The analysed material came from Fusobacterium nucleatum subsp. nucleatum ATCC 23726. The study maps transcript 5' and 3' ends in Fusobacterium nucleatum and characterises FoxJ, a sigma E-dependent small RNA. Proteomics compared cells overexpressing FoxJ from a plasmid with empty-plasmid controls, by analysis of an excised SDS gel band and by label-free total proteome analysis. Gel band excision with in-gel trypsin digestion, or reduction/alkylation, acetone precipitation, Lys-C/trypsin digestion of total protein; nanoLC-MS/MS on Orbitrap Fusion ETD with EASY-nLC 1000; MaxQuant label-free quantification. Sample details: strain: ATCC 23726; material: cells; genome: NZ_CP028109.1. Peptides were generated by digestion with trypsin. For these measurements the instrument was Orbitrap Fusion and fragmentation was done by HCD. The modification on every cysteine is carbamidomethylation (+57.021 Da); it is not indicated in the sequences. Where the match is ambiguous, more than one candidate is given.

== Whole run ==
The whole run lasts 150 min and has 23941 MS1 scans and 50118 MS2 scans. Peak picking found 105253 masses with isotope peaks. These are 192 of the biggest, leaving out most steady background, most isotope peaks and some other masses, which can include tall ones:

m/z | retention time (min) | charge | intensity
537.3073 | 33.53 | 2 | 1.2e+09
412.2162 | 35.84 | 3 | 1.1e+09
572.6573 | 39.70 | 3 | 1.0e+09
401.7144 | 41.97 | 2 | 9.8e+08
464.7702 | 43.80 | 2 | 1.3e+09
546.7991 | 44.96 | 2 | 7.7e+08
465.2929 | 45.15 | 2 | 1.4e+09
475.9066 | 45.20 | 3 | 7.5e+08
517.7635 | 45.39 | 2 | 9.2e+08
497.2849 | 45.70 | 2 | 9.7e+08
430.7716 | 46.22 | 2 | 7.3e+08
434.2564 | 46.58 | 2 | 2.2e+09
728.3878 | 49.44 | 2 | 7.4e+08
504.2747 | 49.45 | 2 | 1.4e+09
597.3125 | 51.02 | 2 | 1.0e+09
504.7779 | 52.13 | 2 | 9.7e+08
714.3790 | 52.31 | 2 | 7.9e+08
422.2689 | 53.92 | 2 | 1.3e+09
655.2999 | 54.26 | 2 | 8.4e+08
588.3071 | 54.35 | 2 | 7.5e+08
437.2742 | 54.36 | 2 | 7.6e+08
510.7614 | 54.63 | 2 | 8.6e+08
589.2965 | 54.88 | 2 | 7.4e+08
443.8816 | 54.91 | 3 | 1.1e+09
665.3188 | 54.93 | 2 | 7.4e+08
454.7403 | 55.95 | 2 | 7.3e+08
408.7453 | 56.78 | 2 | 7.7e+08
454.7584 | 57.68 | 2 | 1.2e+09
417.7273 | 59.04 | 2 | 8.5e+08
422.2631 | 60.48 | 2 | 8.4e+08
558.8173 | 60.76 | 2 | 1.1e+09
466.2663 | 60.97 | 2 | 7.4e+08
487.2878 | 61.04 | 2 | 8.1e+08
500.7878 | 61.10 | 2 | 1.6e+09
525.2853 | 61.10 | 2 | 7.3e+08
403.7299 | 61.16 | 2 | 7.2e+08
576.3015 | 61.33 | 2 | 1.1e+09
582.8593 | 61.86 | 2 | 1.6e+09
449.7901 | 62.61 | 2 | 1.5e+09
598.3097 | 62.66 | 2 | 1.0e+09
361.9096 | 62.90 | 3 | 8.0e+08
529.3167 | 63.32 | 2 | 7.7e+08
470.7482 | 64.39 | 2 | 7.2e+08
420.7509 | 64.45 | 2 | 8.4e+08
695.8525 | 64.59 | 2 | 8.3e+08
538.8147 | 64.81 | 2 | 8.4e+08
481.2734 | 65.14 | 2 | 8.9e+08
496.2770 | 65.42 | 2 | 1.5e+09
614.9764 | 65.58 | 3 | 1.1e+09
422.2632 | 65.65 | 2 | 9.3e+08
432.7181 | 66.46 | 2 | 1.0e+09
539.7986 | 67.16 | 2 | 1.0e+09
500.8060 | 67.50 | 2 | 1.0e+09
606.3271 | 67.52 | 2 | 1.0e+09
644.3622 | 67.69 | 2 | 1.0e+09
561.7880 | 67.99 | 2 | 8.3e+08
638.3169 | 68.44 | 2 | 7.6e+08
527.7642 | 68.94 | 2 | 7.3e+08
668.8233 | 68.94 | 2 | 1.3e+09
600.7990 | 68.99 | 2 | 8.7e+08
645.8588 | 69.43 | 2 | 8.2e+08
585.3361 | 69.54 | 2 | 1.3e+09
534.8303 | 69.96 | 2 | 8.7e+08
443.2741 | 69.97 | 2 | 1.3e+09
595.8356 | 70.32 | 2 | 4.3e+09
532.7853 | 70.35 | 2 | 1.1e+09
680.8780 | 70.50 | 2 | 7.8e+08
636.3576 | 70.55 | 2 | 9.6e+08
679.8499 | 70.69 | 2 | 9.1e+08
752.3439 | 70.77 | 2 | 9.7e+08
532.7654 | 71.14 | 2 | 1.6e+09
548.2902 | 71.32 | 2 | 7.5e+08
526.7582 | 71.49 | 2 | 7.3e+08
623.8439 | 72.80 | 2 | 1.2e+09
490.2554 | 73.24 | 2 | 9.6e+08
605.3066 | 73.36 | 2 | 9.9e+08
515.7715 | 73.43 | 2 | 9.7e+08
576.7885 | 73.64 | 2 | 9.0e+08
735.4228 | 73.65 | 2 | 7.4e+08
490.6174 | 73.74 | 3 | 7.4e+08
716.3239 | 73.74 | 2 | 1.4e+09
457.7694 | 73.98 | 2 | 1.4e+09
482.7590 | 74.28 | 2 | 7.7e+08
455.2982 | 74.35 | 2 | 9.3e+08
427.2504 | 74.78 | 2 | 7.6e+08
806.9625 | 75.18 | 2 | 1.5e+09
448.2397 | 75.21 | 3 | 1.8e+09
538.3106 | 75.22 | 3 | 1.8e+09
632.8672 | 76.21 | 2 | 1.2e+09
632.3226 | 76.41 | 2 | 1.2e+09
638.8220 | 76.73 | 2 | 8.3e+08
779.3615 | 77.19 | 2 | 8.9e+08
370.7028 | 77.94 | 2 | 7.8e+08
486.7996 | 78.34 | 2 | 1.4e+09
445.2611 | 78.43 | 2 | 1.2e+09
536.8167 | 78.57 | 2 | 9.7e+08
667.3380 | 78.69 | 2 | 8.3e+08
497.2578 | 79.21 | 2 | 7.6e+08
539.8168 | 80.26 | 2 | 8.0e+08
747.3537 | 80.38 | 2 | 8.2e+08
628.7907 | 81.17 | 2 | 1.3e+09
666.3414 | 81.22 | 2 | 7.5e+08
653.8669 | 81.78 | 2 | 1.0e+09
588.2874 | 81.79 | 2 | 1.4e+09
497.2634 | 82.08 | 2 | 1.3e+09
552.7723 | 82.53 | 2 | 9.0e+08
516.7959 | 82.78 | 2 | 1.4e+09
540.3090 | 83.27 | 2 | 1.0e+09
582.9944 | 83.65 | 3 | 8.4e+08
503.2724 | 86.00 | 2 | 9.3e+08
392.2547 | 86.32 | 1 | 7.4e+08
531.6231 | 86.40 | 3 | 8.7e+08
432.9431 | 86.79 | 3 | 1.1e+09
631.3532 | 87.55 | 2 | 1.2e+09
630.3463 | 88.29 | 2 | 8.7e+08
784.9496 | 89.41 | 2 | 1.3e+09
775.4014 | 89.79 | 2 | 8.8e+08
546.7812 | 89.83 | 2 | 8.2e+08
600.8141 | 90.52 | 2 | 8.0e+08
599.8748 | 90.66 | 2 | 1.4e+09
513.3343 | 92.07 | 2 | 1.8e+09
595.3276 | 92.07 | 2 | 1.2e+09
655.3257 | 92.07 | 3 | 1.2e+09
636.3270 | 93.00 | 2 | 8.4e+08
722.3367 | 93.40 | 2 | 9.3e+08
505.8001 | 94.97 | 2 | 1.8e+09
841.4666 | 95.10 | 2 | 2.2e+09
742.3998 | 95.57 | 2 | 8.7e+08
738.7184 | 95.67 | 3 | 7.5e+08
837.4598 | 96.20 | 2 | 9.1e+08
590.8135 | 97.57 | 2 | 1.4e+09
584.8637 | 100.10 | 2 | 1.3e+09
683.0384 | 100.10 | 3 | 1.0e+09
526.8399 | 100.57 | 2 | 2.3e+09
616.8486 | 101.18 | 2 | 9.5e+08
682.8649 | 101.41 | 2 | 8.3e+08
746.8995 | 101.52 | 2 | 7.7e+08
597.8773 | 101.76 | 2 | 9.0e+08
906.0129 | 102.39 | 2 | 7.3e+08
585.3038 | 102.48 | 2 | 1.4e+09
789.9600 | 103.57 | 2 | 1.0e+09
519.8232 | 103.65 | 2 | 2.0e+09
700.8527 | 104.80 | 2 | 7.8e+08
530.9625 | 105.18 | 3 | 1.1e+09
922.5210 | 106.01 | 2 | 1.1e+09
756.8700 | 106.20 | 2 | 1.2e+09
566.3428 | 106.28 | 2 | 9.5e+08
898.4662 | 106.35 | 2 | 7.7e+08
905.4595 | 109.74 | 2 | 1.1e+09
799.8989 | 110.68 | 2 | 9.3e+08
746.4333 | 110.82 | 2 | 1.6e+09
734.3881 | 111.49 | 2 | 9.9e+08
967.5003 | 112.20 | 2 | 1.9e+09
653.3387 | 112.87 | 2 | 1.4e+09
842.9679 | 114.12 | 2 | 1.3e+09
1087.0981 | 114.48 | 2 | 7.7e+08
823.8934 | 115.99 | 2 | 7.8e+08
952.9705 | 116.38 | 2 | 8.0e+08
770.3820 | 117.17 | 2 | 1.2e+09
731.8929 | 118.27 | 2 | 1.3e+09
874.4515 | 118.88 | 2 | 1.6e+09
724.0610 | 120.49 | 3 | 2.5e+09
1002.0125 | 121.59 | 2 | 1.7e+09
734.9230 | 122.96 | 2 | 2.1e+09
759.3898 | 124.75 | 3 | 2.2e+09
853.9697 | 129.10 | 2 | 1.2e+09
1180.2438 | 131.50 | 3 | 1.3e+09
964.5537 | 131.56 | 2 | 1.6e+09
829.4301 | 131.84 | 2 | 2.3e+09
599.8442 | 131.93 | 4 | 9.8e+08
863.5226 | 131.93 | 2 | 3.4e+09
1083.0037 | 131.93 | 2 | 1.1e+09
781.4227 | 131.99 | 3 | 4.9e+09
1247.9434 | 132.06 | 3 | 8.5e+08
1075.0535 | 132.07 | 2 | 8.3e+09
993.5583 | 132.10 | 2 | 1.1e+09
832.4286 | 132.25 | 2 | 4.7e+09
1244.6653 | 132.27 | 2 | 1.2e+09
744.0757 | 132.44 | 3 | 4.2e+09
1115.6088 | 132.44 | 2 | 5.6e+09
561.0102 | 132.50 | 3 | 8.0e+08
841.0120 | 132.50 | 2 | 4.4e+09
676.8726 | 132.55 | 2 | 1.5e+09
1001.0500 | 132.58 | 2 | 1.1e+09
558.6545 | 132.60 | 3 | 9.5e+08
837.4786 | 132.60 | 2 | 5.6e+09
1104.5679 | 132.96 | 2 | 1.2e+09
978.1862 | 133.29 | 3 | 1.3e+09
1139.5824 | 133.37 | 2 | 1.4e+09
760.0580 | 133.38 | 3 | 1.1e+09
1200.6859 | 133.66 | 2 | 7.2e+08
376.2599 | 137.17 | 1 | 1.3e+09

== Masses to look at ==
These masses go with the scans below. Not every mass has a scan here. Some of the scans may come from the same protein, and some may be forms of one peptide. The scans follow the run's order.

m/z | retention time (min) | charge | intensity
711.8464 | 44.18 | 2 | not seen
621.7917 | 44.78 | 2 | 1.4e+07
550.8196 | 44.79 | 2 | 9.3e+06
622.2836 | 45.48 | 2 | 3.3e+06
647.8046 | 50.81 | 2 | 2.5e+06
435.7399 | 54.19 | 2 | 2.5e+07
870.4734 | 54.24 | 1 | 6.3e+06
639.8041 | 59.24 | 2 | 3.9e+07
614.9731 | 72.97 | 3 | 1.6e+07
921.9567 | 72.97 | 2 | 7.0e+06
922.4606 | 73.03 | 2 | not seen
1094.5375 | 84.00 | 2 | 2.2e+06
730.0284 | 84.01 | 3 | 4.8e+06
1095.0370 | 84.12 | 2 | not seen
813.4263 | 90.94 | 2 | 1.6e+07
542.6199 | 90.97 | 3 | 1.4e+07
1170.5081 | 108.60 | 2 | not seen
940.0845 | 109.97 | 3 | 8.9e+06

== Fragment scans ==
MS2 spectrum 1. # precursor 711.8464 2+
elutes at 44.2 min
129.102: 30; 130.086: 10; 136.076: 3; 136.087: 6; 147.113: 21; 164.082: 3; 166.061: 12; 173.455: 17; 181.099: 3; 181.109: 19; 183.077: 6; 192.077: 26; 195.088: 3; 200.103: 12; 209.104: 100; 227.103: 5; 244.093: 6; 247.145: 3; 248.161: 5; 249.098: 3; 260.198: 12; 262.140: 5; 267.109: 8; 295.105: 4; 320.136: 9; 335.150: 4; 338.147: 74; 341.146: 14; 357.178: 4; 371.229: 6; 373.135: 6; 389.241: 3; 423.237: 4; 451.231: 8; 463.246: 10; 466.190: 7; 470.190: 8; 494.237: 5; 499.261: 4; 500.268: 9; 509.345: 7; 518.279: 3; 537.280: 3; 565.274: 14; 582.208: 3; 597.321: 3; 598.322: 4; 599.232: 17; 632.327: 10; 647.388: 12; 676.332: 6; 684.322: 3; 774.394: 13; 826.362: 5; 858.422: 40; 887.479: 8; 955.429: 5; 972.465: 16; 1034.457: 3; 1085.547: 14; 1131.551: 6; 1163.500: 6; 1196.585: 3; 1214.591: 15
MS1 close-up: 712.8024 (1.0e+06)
Interpreted peaks:
209.104  b2+
338.147  b3+
858.422  y7+
129.102  y1-H2O+
147.113  y1+
181.109  a2+
599.232  int PENEE
972.465  y8+
1214.591  y10+
565.274  b5+
1085.547  y9+
341.146  int NPE
260.198  y2+
632.327  y5+
130.086  y1-NH3+
320.136  b3-H2O+
500.268  y4-H2O+
451.231  b4+
267.109  int HE
470.190  int PENE
244.093  int EN
676.332  y11++
1163.500  b10+
371.229  y3-H2O+
373.135  int ENE
227.103  int PE
494.237  int HEIN
357.178  int EIN
423.237  a4+
1196.585  y10-H2O+
389.241  y3+
249.098  int HE-H2O
1034.457  b9+
518.279  y4+
537.280  a5+
First choice: AHEINPENEEIK (confident)
From: Tetratricopeptide repeat protein (HMPREF0397_0477, D5RB92)

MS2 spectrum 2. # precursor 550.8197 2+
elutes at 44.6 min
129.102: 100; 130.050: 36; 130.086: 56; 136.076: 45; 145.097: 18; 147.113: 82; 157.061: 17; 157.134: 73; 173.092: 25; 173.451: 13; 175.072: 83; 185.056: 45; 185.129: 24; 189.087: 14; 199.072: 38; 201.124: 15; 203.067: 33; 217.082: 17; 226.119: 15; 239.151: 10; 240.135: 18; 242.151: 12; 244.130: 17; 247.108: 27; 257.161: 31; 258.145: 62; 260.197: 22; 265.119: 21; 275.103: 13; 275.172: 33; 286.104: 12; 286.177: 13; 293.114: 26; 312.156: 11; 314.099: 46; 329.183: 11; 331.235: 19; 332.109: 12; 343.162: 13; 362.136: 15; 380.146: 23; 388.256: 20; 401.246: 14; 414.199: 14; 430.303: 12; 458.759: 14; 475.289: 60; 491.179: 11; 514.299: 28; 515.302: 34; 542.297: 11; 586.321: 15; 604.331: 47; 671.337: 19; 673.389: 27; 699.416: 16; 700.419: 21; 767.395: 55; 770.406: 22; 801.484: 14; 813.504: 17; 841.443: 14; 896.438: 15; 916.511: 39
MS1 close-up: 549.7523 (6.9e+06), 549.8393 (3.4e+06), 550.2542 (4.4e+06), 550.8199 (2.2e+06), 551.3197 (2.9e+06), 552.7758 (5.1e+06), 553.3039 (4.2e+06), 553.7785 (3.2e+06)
Interpreted peaks:
129.102  y1-H2O+
147.113  y1+
157.134  a2+
130.086  y1-NH3+
916.511  y8+
515.302  y9++
514.299  a5+
673.389  y6+
185.129  b2+
260.197  y2+
770.406  b7+
671.337  b6+
331.235  y3+
458.759  y8++
401.246  y7++
801.484  y7+
841.443  b8+
414.199  int NEVA
343.162  int NEV
430.303  y4+
542.297  b5+
First choice: ALDKNEVALK (confident)
From: Tetratricopeptide repeat protein (HMPREF0397_0477, D5RB92)
Another precursor seems to contribute: DSEYESLQK (2+, m/z 549.75): b2+ 203.067, y2+ 275.172, b3+ 332.109, y3+ 388.256, y4+ 475.289, y5+ 604.331, y6+ 767.395, y7+ 896.438

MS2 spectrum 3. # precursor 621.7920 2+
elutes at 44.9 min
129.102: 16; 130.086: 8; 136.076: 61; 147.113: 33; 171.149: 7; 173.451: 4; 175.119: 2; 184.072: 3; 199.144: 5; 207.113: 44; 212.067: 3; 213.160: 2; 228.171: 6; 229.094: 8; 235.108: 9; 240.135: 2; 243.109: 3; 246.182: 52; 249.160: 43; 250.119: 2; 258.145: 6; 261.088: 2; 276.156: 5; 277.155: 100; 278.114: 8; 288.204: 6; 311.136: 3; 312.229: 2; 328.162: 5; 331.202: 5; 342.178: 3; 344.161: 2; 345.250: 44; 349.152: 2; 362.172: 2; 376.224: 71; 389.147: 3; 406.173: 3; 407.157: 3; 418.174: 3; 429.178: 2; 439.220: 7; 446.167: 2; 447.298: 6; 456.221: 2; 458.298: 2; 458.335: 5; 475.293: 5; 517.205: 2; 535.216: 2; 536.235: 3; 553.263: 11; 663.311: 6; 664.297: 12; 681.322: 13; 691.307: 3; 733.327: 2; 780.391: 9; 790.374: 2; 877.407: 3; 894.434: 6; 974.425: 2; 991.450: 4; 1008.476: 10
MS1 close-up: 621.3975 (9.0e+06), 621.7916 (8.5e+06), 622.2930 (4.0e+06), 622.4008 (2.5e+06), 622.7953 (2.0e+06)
Interpreted peaks:
136.076  immonium Y
207.113  a2+
147.113  y1+
129.102  y1-H2O+
681.322  y5+
664.297  y5-NH3+
553.263  y4+
1008.476  y8+
780.391  y6+
235.108  b2+
130.086  y1-NH3+
439.220  y3+
894.434  y7+
258.145  y2-H2O+
663.311  y5-H2O+
328.162  int NNV
276.156  y2+
991.450  y8-NH3+
342.178  int NVQ
536.235  y4-NH3+
389.147  int NYE-H2O
877.407  y7-NH3+
407.157  int NYE
406.173  int QNY
446.167  b4-NH3+
456.221  int NNVQ
349.152  b3+
535.216  int QNYE
First choice: AYNNVQNYEK (confident)
From: Tetratricopeptide repeat protein (HMPREF0397_0477, D5RB92)

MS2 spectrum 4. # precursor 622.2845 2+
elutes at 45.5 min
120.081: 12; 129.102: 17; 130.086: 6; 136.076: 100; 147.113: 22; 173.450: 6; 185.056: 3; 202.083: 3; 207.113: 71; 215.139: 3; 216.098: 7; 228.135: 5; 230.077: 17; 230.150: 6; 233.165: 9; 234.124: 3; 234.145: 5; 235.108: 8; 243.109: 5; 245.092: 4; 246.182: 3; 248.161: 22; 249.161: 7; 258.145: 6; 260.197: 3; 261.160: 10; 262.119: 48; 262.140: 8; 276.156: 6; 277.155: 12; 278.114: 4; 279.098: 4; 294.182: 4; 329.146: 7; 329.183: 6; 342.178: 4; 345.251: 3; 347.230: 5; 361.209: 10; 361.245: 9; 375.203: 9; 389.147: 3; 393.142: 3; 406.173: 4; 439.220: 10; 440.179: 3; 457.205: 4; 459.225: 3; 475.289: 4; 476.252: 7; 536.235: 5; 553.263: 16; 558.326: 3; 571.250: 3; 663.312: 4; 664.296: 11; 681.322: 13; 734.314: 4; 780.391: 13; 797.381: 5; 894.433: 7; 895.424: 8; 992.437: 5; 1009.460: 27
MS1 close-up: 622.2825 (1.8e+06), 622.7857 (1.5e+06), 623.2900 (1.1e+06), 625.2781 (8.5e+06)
Against scan 3, this peptide measures about 0.98 Da heavier. Recurring here: scan 3's b2+, y1+, y2+, y3+, y4+, y5+, y6+ and y7+. Moved by the same mass: that scan's y8+ to 1009.460.
Interpreted peaks:
136.076  immonium Y
207.113  a2+
1009.460  y8+
147.113  y1+
230.077  int N(+0.98)N
129.102  y1-H2O+
553.263  y4+
780.391  y6+
681.322  y5+
664.296  y5-NH3+
439.220  y3+
235.108  b2+
894.433  y7+
329.146  int N(+0.98)NV
258.145  y2-H2O+
130.086  y1-NH3+
276.156  y2+
992.437  y8-NH3+
536.235  y4-NH3+
228.135  int VQ
243.109  int QN
342.178  int NVQ
279.098  int YN(+0.98)
663.312  y5-H2O+
457.205  int N(+0.98)NVQ
278.114  int NY
406.173  int QNY
202.083  int N(+0.98)N-CO
393.142  int YN(+0.98)N
First choice: AYN(+0.98)NVQNYEK (leaning) or AYNN(+0.98)VQNYEK (doubtful)
From: Tetratricopeptide repeat protein (HMPREF0397_0477, D5RB92)

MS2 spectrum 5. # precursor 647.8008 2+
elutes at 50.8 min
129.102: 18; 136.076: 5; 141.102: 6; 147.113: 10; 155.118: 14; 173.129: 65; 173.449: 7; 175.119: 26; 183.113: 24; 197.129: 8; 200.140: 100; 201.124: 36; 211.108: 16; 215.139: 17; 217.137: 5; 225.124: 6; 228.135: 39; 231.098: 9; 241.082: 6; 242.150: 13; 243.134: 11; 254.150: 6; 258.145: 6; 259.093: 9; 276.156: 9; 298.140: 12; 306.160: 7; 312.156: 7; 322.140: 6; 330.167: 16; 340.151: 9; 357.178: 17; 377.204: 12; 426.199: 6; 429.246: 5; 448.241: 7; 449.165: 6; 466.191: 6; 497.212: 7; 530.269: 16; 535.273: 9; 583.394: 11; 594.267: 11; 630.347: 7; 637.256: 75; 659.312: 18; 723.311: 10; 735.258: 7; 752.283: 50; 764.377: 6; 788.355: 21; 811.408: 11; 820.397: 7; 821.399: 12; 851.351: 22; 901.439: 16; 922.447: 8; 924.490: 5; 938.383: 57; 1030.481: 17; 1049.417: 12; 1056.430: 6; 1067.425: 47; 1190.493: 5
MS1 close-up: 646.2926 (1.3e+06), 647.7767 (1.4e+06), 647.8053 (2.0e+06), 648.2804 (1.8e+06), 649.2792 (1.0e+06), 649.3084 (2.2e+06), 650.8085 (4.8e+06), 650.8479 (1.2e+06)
Interpreted peaks:
173.129  a2+
201.124  b2+
175.119  y1+
183.113  b2-H2O+
788.355  y7-CH4SO+
659.312  y6-CH4SO+
1030.481  y9-CH4SO+
330.167  b3+
901.439  y8-CH4SO+
530.269  y5-CH4SO+
594.267  y5+
723.311  y6+
312.156  b3-H2O+
First choice: SIELEEGNTM(+15.99)R (tentative) or SIEIEEGNTM(+15.99)R (tentative)
From: Tetratricopeptide repeat protein (HMPREF0397_0477, D5RB92)

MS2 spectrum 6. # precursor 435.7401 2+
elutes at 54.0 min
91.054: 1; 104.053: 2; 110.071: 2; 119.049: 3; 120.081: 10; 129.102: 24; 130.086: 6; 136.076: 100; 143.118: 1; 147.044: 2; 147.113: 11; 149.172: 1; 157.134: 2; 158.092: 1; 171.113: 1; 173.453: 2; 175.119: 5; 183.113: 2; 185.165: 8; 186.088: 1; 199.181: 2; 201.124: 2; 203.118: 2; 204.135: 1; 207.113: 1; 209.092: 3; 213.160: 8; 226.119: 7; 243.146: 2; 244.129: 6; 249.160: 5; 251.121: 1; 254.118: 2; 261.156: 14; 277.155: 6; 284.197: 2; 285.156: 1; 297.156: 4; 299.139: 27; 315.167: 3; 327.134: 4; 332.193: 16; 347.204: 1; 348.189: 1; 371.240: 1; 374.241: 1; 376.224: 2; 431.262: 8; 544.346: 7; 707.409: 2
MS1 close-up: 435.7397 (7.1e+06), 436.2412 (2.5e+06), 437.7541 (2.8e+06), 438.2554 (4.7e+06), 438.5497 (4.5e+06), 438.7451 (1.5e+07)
Interpreted peaks:
136.076  immonium Y
299.139  a2+
129.102  y1-H2O+
332.193  y3+
261.156  y2+
147.113  y1+
431.262  y4+
213.160  int LV
185.165  int LV-CO
544.346  y5+
277.155  int YL
130.086  y1-NH3+
244.129  y2-NH3+
249.160  int YL-CO
327.134  b2+
315.167  y3-NH3+
284.197  int LVA
243.146  y2-H2O+
376.224  int YLV
707.409  y6+
171.113  int VA
186.088  int AN
158.092  int AN-CO
285.156  int VAN
143.118  int VA-CO
First choice: YYLVANK (confident)
From: Tetratricopeptide repeat protein (HMPREF0397_0477, D5RB92)

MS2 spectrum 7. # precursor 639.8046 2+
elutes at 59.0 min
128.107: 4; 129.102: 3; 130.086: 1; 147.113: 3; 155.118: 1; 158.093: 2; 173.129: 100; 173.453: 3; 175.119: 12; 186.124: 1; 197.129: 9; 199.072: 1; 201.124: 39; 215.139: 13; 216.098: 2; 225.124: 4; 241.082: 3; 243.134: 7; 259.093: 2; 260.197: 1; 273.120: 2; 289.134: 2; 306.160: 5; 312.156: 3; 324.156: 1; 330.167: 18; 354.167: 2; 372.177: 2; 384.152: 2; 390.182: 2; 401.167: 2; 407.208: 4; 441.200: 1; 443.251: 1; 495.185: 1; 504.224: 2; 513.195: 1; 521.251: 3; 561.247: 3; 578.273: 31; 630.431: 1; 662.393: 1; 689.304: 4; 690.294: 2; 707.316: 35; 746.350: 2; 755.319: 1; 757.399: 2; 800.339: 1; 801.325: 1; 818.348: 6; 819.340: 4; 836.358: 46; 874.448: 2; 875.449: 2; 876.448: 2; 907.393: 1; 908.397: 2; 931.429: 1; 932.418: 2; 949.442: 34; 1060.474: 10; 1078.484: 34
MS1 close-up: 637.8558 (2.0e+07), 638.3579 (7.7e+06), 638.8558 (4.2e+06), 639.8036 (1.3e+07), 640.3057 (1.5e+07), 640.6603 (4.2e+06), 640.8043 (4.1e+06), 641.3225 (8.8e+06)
Interpreted peaks:
173.129  a2+
836.358  y7+
201.124  b2+
707.316  y6+
1078.484  y9+
949.442  y8+
578.273  y5+
330.167  b3+
215.139  int IE-CO
175.119  y1+
1060.474  y9-H2O+
243.134  int IE
818.348  y7-H2O+
306.160  y2+
225.124  int IE-H2O
689.304  y6-H2O+
407.208  y3+
819.340  y7-NH3+
521.251  y4+
561.247  y5-NH3+
312.156  b3-H2O+
241.082  int EE-H2O
259.093  int EE
216.098  int NT
289.134  y2-NH3+
354.167  int ELE-H2O
690.294  y6-NH3+
504.224  y4-NH3+
372.177  int ELE
932.418  y8-NH3+
273.120  int GNT
390.182  y3-NH3+
158.093  y1-NH3+
443.251  b4+
931.429  y8-H2O+
First choice: SIELEEGNTMR (tentative) or SIEIEEGNTMR (tentative)
From: Tetratricopeptide repeat protein (HMPREF0397_0477, D5RB92)

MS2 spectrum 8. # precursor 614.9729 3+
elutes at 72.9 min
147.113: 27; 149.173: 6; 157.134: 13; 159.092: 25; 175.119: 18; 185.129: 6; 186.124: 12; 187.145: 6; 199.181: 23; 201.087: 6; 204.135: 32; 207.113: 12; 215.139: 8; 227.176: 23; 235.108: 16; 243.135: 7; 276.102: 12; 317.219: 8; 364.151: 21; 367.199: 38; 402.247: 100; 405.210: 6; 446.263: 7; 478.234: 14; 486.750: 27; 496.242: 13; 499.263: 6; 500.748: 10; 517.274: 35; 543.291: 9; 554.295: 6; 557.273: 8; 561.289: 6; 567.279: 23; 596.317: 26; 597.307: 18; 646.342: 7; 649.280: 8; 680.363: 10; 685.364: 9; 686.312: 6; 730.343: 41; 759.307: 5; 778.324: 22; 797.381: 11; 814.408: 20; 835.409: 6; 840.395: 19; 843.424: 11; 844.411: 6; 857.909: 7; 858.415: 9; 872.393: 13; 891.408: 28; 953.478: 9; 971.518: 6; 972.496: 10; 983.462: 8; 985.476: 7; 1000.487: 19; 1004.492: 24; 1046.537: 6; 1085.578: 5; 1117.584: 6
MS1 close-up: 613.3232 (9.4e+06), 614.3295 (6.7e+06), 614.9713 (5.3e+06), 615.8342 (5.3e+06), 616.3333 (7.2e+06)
Interpreted peaks:
730.343  y6+
367.199  y3+
204.135  y2+
147.113  y1+
159.092  immonium W
567.279  y5+
364.151  int YAE
814.408  b7+
840.395  b14-NH3++
1000.487  b8+
478.234  y4-H2O+
496.242  y4+
186.124  y2-H2O+
797.381  b7-NH3+
843.424  y7+
972.496  a8+
500.748  b8++
685.364  b6+
858.415  y14++ isotope
983.462  b8-NH3+
857.909  y14++
First choice: KLGRDDEWIYAEYGK (confident)
From: Tetratricopeptide repeat protein (HMPREF0397_0477, D5RB92)
Another precursor seems to contribute: ILIIEEDTER (2+, m/z 615.83): y1+ 175.119, b2+ 227.176, y3+ 405.210, y5+ 649.280, y6+ 778.324, y7+ 891.408, y8+ 1004.492, y9+ 1117.584

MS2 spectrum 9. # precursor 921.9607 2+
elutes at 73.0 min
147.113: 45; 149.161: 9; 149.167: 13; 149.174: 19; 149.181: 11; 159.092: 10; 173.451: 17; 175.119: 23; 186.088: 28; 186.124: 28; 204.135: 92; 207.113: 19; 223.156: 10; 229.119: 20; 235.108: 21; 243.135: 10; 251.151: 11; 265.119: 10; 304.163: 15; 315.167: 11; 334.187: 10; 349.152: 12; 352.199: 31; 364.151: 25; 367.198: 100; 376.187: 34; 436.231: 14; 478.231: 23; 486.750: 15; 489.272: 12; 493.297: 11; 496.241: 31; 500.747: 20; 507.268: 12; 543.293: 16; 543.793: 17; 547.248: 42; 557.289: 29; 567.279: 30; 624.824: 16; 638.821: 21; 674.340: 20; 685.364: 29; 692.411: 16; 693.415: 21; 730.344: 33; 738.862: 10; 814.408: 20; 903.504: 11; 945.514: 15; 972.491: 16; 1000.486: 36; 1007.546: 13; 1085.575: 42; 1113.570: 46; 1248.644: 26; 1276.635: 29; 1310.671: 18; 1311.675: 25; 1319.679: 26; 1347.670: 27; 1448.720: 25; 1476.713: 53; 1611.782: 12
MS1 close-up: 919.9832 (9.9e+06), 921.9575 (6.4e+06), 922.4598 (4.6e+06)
The same neutral mass as scan 8, at another charge and at about the same time. Recurring here: that scan's b8+, b8++, y1+, y2+, y3+, y4+, y5+ and y6+.
Interpreted peaks:
367.198  y3+
204.135  y2+
1476.713  b12+
1113.570  b9+
147.113  y1+
1085.575  a9+
1000.486  b8+
730.344  y6+
496.241  y4+
567.279  y5+
1276.635  b10+
685.364  b6+
557.289  b9++
186.124  y2-H2O+
1347.670  b11+
1319.679  a11+
1248.644  a10+
1448.720  a12+
364.151  int YAE
478.231  y4-H2O+
235.108  int YA
638.821  b10++
500.747  b8++
814.408  b7+
674.340  b11++
207.113  int YA-CO
972.491  a8+
738.862  b12++
159.092  immonium W
First choice: KLGRDDEWIYAEYGK (fairly confident)
From: Tetratricopeptide repeat protein (HMPREF0397_0477, D5RB92)

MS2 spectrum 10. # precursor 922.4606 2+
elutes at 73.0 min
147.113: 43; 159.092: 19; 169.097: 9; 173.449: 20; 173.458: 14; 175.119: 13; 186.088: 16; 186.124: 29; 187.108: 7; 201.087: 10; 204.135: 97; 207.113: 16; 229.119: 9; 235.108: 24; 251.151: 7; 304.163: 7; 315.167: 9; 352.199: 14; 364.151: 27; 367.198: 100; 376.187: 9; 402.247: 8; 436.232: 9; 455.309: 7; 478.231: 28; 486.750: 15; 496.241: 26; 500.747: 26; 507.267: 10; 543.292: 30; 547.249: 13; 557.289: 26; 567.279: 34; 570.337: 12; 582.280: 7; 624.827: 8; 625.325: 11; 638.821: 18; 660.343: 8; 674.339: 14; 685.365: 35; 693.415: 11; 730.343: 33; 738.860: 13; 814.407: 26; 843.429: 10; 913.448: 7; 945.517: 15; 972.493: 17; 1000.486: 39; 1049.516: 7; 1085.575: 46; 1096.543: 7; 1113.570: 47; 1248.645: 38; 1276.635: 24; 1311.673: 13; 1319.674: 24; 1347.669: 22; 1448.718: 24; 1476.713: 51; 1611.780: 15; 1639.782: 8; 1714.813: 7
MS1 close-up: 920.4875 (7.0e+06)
Interpreted peaks:
367.198  y3+
204.135  y2+
1476.713  b12+
1113.570  b9+
1085.575  a9+
147.113  y1+
1000.486  b8+
1248.645  a10+
685.365  b6+
567.279  y5+
730.343  y6+
186.124  y2-H2O+
478.231  y4-H2O+
364.151  int YAE
557.289  b9++
814.407  b7+
496.241  y4+
500.747  b8++
1319.674  a11+
1276.635  b10+
1448.718  a12+
235.108  int YA
1347.669  b11+
159.092  immonium W
638.821  b10++
972.493  a8+
207.113  int YA-CO
1611.780  a13+
674.339  b11++
738.860  b12++
570.337  b5+
201.087  int AE
843.429  y7+
1639.782  b13+
913.448  precursor-NH3++
455.309  b4+
187.108  y2-NH3+
1096.543  b9-NH3+
1714.813  y14+
First choice: KLGRDDEWIYAEYGK via the M+1 peak (confident)
From: Tetratricopeptide repeat protein (HMPREF0397_0477, D5RB92)

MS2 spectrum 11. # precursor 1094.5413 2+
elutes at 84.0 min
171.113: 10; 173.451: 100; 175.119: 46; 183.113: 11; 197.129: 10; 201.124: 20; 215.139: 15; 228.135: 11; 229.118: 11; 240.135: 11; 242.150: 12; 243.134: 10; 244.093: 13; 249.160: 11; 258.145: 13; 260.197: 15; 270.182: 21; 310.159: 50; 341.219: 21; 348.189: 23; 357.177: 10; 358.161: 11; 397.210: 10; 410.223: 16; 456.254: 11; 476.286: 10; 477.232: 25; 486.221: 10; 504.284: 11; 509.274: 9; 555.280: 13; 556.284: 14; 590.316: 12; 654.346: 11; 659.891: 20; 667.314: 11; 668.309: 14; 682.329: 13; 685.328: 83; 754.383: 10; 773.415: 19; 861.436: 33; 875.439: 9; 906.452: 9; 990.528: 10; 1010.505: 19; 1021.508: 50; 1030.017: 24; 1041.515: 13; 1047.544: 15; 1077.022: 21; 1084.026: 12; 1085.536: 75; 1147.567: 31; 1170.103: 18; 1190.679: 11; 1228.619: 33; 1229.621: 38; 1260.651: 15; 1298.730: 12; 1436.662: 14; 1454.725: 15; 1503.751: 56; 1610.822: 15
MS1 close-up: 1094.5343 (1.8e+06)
Interpreted peaks:
685.328  b6+
1085.536  precursor-H2O++
1503.751  y12+
1021.508  y17-NH3++
175.119  y1+
1147.567  y9+
1030.017  y17++
1010.505  y8+
1260.651  y10+
215.139  a2+
1041.515  b9+
682.329  y5+
456.254  b4+
667.314  b6-H2O+
243.134  b2+
906.452  y7-NH3+
First choice: ELGRNDGWIHSQIGWTYR (confident)
From: Tetratricopeptide repeat protein (HMPREF0397_0477, D5RB92)

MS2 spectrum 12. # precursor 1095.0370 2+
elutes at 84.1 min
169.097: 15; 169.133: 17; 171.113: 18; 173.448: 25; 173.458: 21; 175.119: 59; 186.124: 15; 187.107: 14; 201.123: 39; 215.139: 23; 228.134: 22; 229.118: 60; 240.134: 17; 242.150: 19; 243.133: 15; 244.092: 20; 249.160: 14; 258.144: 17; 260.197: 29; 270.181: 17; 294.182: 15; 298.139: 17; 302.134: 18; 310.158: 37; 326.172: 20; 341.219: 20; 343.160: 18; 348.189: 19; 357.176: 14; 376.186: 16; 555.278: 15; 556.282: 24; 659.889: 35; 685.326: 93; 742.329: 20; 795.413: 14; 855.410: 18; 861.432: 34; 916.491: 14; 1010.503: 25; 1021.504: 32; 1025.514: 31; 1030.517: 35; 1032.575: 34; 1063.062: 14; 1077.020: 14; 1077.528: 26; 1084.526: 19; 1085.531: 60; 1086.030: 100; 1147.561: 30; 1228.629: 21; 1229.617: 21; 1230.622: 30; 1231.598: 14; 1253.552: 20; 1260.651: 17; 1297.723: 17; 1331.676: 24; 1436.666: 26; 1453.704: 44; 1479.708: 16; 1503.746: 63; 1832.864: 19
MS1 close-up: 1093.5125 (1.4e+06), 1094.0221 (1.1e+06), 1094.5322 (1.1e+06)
Interpreted peaks:
1086.030  precursor-NH3++
685.326  b6+
1503.746  y12+
1085.531  precursor-H2O++
175.119  y1+
1021.504  y17-NH3++
1147.561  y9+
1010.503  y8+
215.139  a2+
1832.864  b16-H2O+
1260.651  y10+
243.133  b2+
795.413  y6+
First choice: ELGRNDGWIHSQIGWTYR via the M+1 peak (fairly confident)
From: Tetratricopeptide repeat protein (HMPREF0397_0477, D5RB92)

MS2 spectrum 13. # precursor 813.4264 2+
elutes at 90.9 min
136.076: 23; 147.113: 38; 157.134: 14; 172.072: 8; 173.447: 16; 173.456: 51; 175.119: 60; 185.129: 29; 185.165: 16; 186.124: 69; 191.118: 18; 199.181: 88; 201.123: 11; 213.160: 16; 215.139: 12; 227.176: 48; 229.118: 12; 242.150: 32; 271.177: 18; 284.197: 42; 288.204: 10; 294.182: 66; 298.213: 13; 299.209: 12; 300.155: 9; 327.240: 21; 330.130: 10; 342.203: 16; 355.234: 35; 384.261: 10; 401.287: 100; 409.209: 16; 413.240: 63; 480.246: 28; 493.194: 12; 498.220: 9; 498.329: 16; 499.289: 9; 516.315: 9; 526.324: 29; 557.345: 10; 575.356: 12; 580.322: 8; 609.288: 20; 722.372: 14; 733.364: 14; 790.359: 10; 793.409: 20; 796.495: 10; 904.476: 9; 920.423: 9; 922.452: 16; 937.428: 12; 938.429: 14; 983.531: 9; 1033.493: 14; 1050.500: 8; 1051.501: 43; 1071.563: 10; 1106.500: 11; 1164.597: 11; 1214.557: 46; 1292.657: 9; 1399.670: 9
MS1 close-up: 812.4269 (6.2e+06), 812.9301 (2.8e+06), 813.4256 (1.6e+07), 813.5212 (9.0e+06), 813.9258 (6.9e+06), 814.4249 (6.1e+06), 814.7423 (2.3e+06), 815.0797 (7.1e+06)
Interpreted peaks:
199.181  a2+
294.182  y2+
227.176  b2+
1214.557  y10+
1051.501  y9+
284.197  b3+
147.113  y1+
480.246  y4+
136.076  immonium Y
609.288  y5+
793.409  y7+
409.209  y3+
922.452  y8+
722.372  y6+
1033.493  y9-H2O+
575.356  b5+
493.194  int YEEA
299.209  int LGK
557.345  b5-H2O+
330.130  int EEA
1399.670  y12+
904.476  b8+
First choice: LLGKYEEALEADFK (confident)
From: Tetratricopeptide repeat protein (HMPREF0397_0477, D5RB92)

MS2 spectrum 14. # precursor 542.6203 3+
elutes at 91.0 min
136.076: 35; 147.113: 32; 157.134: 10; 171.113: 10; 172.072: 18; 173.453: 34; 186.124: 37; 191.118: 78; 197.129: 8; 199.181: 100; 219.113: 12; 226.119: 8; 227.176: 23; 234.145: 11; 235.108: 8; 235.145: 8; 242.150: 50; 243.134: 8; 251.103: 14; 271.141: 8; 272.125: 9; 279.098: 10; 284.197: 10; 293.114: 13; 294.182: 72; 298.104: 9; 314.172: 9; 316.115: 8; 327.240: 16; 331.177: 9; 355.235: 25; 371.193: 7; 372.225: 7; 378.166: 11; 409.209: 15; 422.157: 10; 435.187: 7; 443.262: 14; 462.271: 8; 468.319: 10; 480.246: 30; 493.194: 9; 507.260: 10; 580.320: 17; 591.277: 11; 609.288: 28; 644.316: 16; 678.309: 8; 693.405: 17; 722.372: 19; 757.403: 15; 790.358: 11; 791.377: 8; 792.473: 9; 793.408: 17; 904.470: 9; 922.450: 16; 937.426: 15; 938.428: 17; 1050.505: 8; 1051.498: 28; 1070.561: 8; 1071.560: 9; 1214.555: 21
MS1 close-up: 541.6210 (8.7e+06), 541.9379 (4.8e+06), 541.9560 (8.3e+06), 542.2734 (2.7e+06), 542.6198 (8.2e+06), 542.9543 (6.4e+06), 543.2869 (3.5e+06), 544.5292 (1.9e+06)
Same neutral mass as scan 13, at another charge and at about the same time. The peaks in common include that scan's y3+, y4+, y5+, y6+, y7+, y8+, y9+ and y10+.
Interpreted peaks:
199.181  a2+
294.182  y2+
186.124  int GK
136.076  immonium Y
147.113  y1+
480.246  y4+
1051.498  y9+
609.288  y5+
227.176  b2+
1214.555  y10+
722.372  y6+
793.408  y7+
922.450  y8+
409.209  y3+
293.114  int YE
591.277  y5-H2O+
171.113  int LG
422.157  int YEE
284.197  b3+
493.194  int YEEA
904.470  b8+
298.104  int EAD-H2O
314.172  int EAL
462.271  int LGKY
243.134  int LE
316.115  int EAD
First choice: LLGKYEEALEADFK (confident)
From: Tetratricopeptide repeat protein (HMPREF0397_0477, D5RB92)

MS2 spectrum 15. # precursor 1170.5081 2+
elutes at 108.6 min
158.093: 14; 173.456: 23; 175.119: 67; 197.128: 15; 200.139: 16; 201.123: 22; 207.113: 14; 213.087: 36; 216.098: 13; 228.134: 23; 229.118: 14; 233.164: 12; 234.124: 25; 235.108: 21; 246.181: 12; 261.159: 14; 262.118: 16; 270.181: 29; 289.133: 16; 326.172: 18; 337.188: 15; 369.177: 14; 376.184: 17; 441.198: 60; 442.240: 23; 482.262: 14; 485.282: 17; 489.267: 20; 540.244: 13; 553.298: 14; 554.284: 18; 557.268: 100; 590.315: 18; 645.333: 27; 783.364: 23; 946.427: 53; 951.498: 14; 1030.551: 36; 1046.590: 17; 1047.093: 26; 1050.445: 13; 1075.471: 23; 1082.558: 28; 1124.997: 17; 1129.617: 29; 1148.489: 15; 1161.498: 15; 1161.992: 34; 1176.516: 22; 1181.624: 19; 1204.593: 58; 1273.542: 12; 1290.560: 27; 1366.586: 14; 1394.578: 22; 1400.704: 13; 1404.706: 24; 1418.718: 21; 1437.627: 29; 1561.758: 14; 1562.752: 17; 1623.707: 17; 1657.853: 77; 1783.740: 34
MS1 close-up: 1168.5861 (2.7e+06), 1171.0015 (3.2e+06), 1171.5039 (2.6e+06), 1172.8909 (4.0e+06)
Interpreted peaks:
557.268  b5+
175.119  y1+
946.427  y7+
1783.740  y13+
1161.992  precursor-NH3++
1437.627  y11+
1290.560  y10+
783.364  y6+
442.240  b4+
1075.471  y8+
1394.578  b11+
1176.516  y9+
1623.707  y12+
289.133  y2-NH3+
1161.498  precursor-H2O++
1366.586  a11+
158.093  y1-NH3+
1050.445  b8+
540.244  b5-NH3+
1273.542  y10-NH3+
First choice: LGRDDCWFNTEYGFCLMR (confident)
From: Tetratricopeptide repeat protein (HMPREF0397_0477, D5RB92)

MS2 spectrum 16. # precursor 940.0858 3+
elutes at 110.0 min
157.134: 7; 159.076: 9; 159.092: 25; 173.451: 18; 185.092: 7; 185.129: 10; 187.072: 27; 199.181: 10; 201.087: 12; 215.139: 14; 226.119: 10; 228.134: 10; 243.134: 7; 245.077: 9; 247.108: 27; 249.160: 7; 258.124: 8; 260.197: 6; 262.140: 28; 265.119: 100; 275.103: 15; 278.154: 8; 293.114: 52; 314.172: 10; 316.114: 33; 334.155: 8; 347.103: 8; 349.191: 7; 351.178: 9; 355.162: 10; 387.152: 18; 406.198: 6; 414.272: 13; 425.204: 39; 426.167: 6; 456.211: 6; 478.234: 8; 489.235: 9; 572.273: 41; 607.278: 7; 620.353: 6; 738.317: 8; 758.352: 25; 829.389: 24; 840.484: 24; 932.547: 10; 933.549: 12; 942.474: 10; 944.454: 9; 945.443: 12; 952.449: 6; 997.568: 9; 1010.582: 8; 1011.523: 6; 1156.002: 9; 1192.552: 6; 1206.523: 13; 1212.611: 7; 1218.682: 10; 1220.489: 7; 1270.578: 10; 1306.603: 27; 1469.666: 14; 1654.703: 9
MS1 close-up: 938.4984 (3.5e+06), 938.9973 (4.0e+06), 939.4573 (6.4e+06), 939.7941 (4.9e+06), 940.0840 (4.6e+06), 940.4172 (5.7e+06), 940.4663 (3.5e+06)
Interpreted peaks:
265.119  a2+
293.114  b2+
572.273  y4+
425.204  y3+
262.140  y2+
159.092  immonium W
758.352  y5+
829.389  y6+
275.103  b2-H2O+
215.139  int IT
1206.523  y19++
185.129  int LA
942.474  y7+
1156.002  y18++
489.235  b4-H2O+
258.124  int AW
334.155  int WF
157.134  int LA-CO
426.167  int FYD
406.198  b3+
First choice: EYITTDDDRIQCDSYLAWFYDK via the M+1 peak (fairly confident)
From: Tetratricopeptide repeat protein (HMPREF0397_0477, D5RB92)

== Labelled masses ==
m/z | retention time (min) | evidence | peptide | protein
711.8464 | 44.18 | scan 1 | AHEINPENEEIK | Tetratricopeptide repeat protein (D5RB92)
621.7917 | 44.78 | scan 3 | AYNNVQNYEK | Tetratricopeptide repeat protein (D5RB92)
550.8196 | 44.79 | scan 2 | ALDKNEVALK | Tetratricopeptide repeat protein (D5RB92)
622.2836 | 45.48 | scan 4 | AYN(+0.98)NVQNYEK (site uncertain) | Tetratricopeptide repeat protein (D5RB92)
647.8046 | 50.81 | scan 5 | SIELEEGNTM(+15.99)R (I or L uncertain) | Tetratricopeptide repeat protein (D5RB92)
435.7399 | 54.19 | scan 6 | YYLVANK | Tetratricopeptide repeat protein (D5RB92)
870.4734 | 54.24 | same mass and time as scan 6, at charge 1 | YYLVANK | Tetratricopeptide repeat protein (D5RB92)
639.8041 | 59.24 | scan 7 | SIELEEGNTMR (I or L uncertain) | Tetratricopeptide repeat protein (D5RB92)
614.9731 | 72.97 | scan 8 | KLGRDDEWIYAEYGK | Tetratricopeptide repeat protein (D5RB92)
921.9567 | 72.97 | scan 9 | KLGRDDEWIYAEYGK | Tetratricopeptide repeat protein (D5RB92)
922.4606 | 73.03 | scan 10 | KLGRDDEWIYAEYGK via the M+1 peak | Tetratricopeptide repeat protein (D5RB92)
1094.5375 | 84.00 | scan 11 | ELGRNDGWIHSQIGWTYR | Tetratricopeptide repeat protein (D5RB92)
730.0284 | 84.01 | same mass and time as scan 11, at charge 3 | ELGRNDGWIHSQIGWTYR | Tetratricopeptide repeat protein (D5RB92)
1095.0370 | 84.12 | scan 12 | ELGRNDGWIHSQIGWTYR via the M+1 peak | Tetratricopeptide repeat protein (D5RB92)
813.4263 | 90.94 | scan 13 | LLGKYEEALEADFK | Tetratricopeptide repeat protein (D5RB92)
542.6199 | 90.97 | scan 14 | LLGKYEEALEADFK | Tetratricopeptide repeat protein (D5RB92)
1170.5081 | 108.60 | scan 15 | LGRDDCWFNTEYGFCLMR | Tetratricopeptide repeat protein (D5RB92)
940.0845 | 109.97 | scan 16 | EYITTDDDRIQCDSYLAWFYDK via the M+1 peak | Tetratricopeptide repeat protein (D5RB92)

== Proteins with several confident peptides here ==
- Scans 1, 2, 3, 4, 5, 6, 7, 8, 9, 10, 11, 12, 13, 14, 15 and 16: 10 peptides of Tetratricopeptide repeat protein (HMPREF0397_0477, D5RB92). These scans cover residues 44-53, 60-70, 95-106, 142-163, 213-244, 275-281, 316-330, 368-377 and 419-436 of its 813 residues.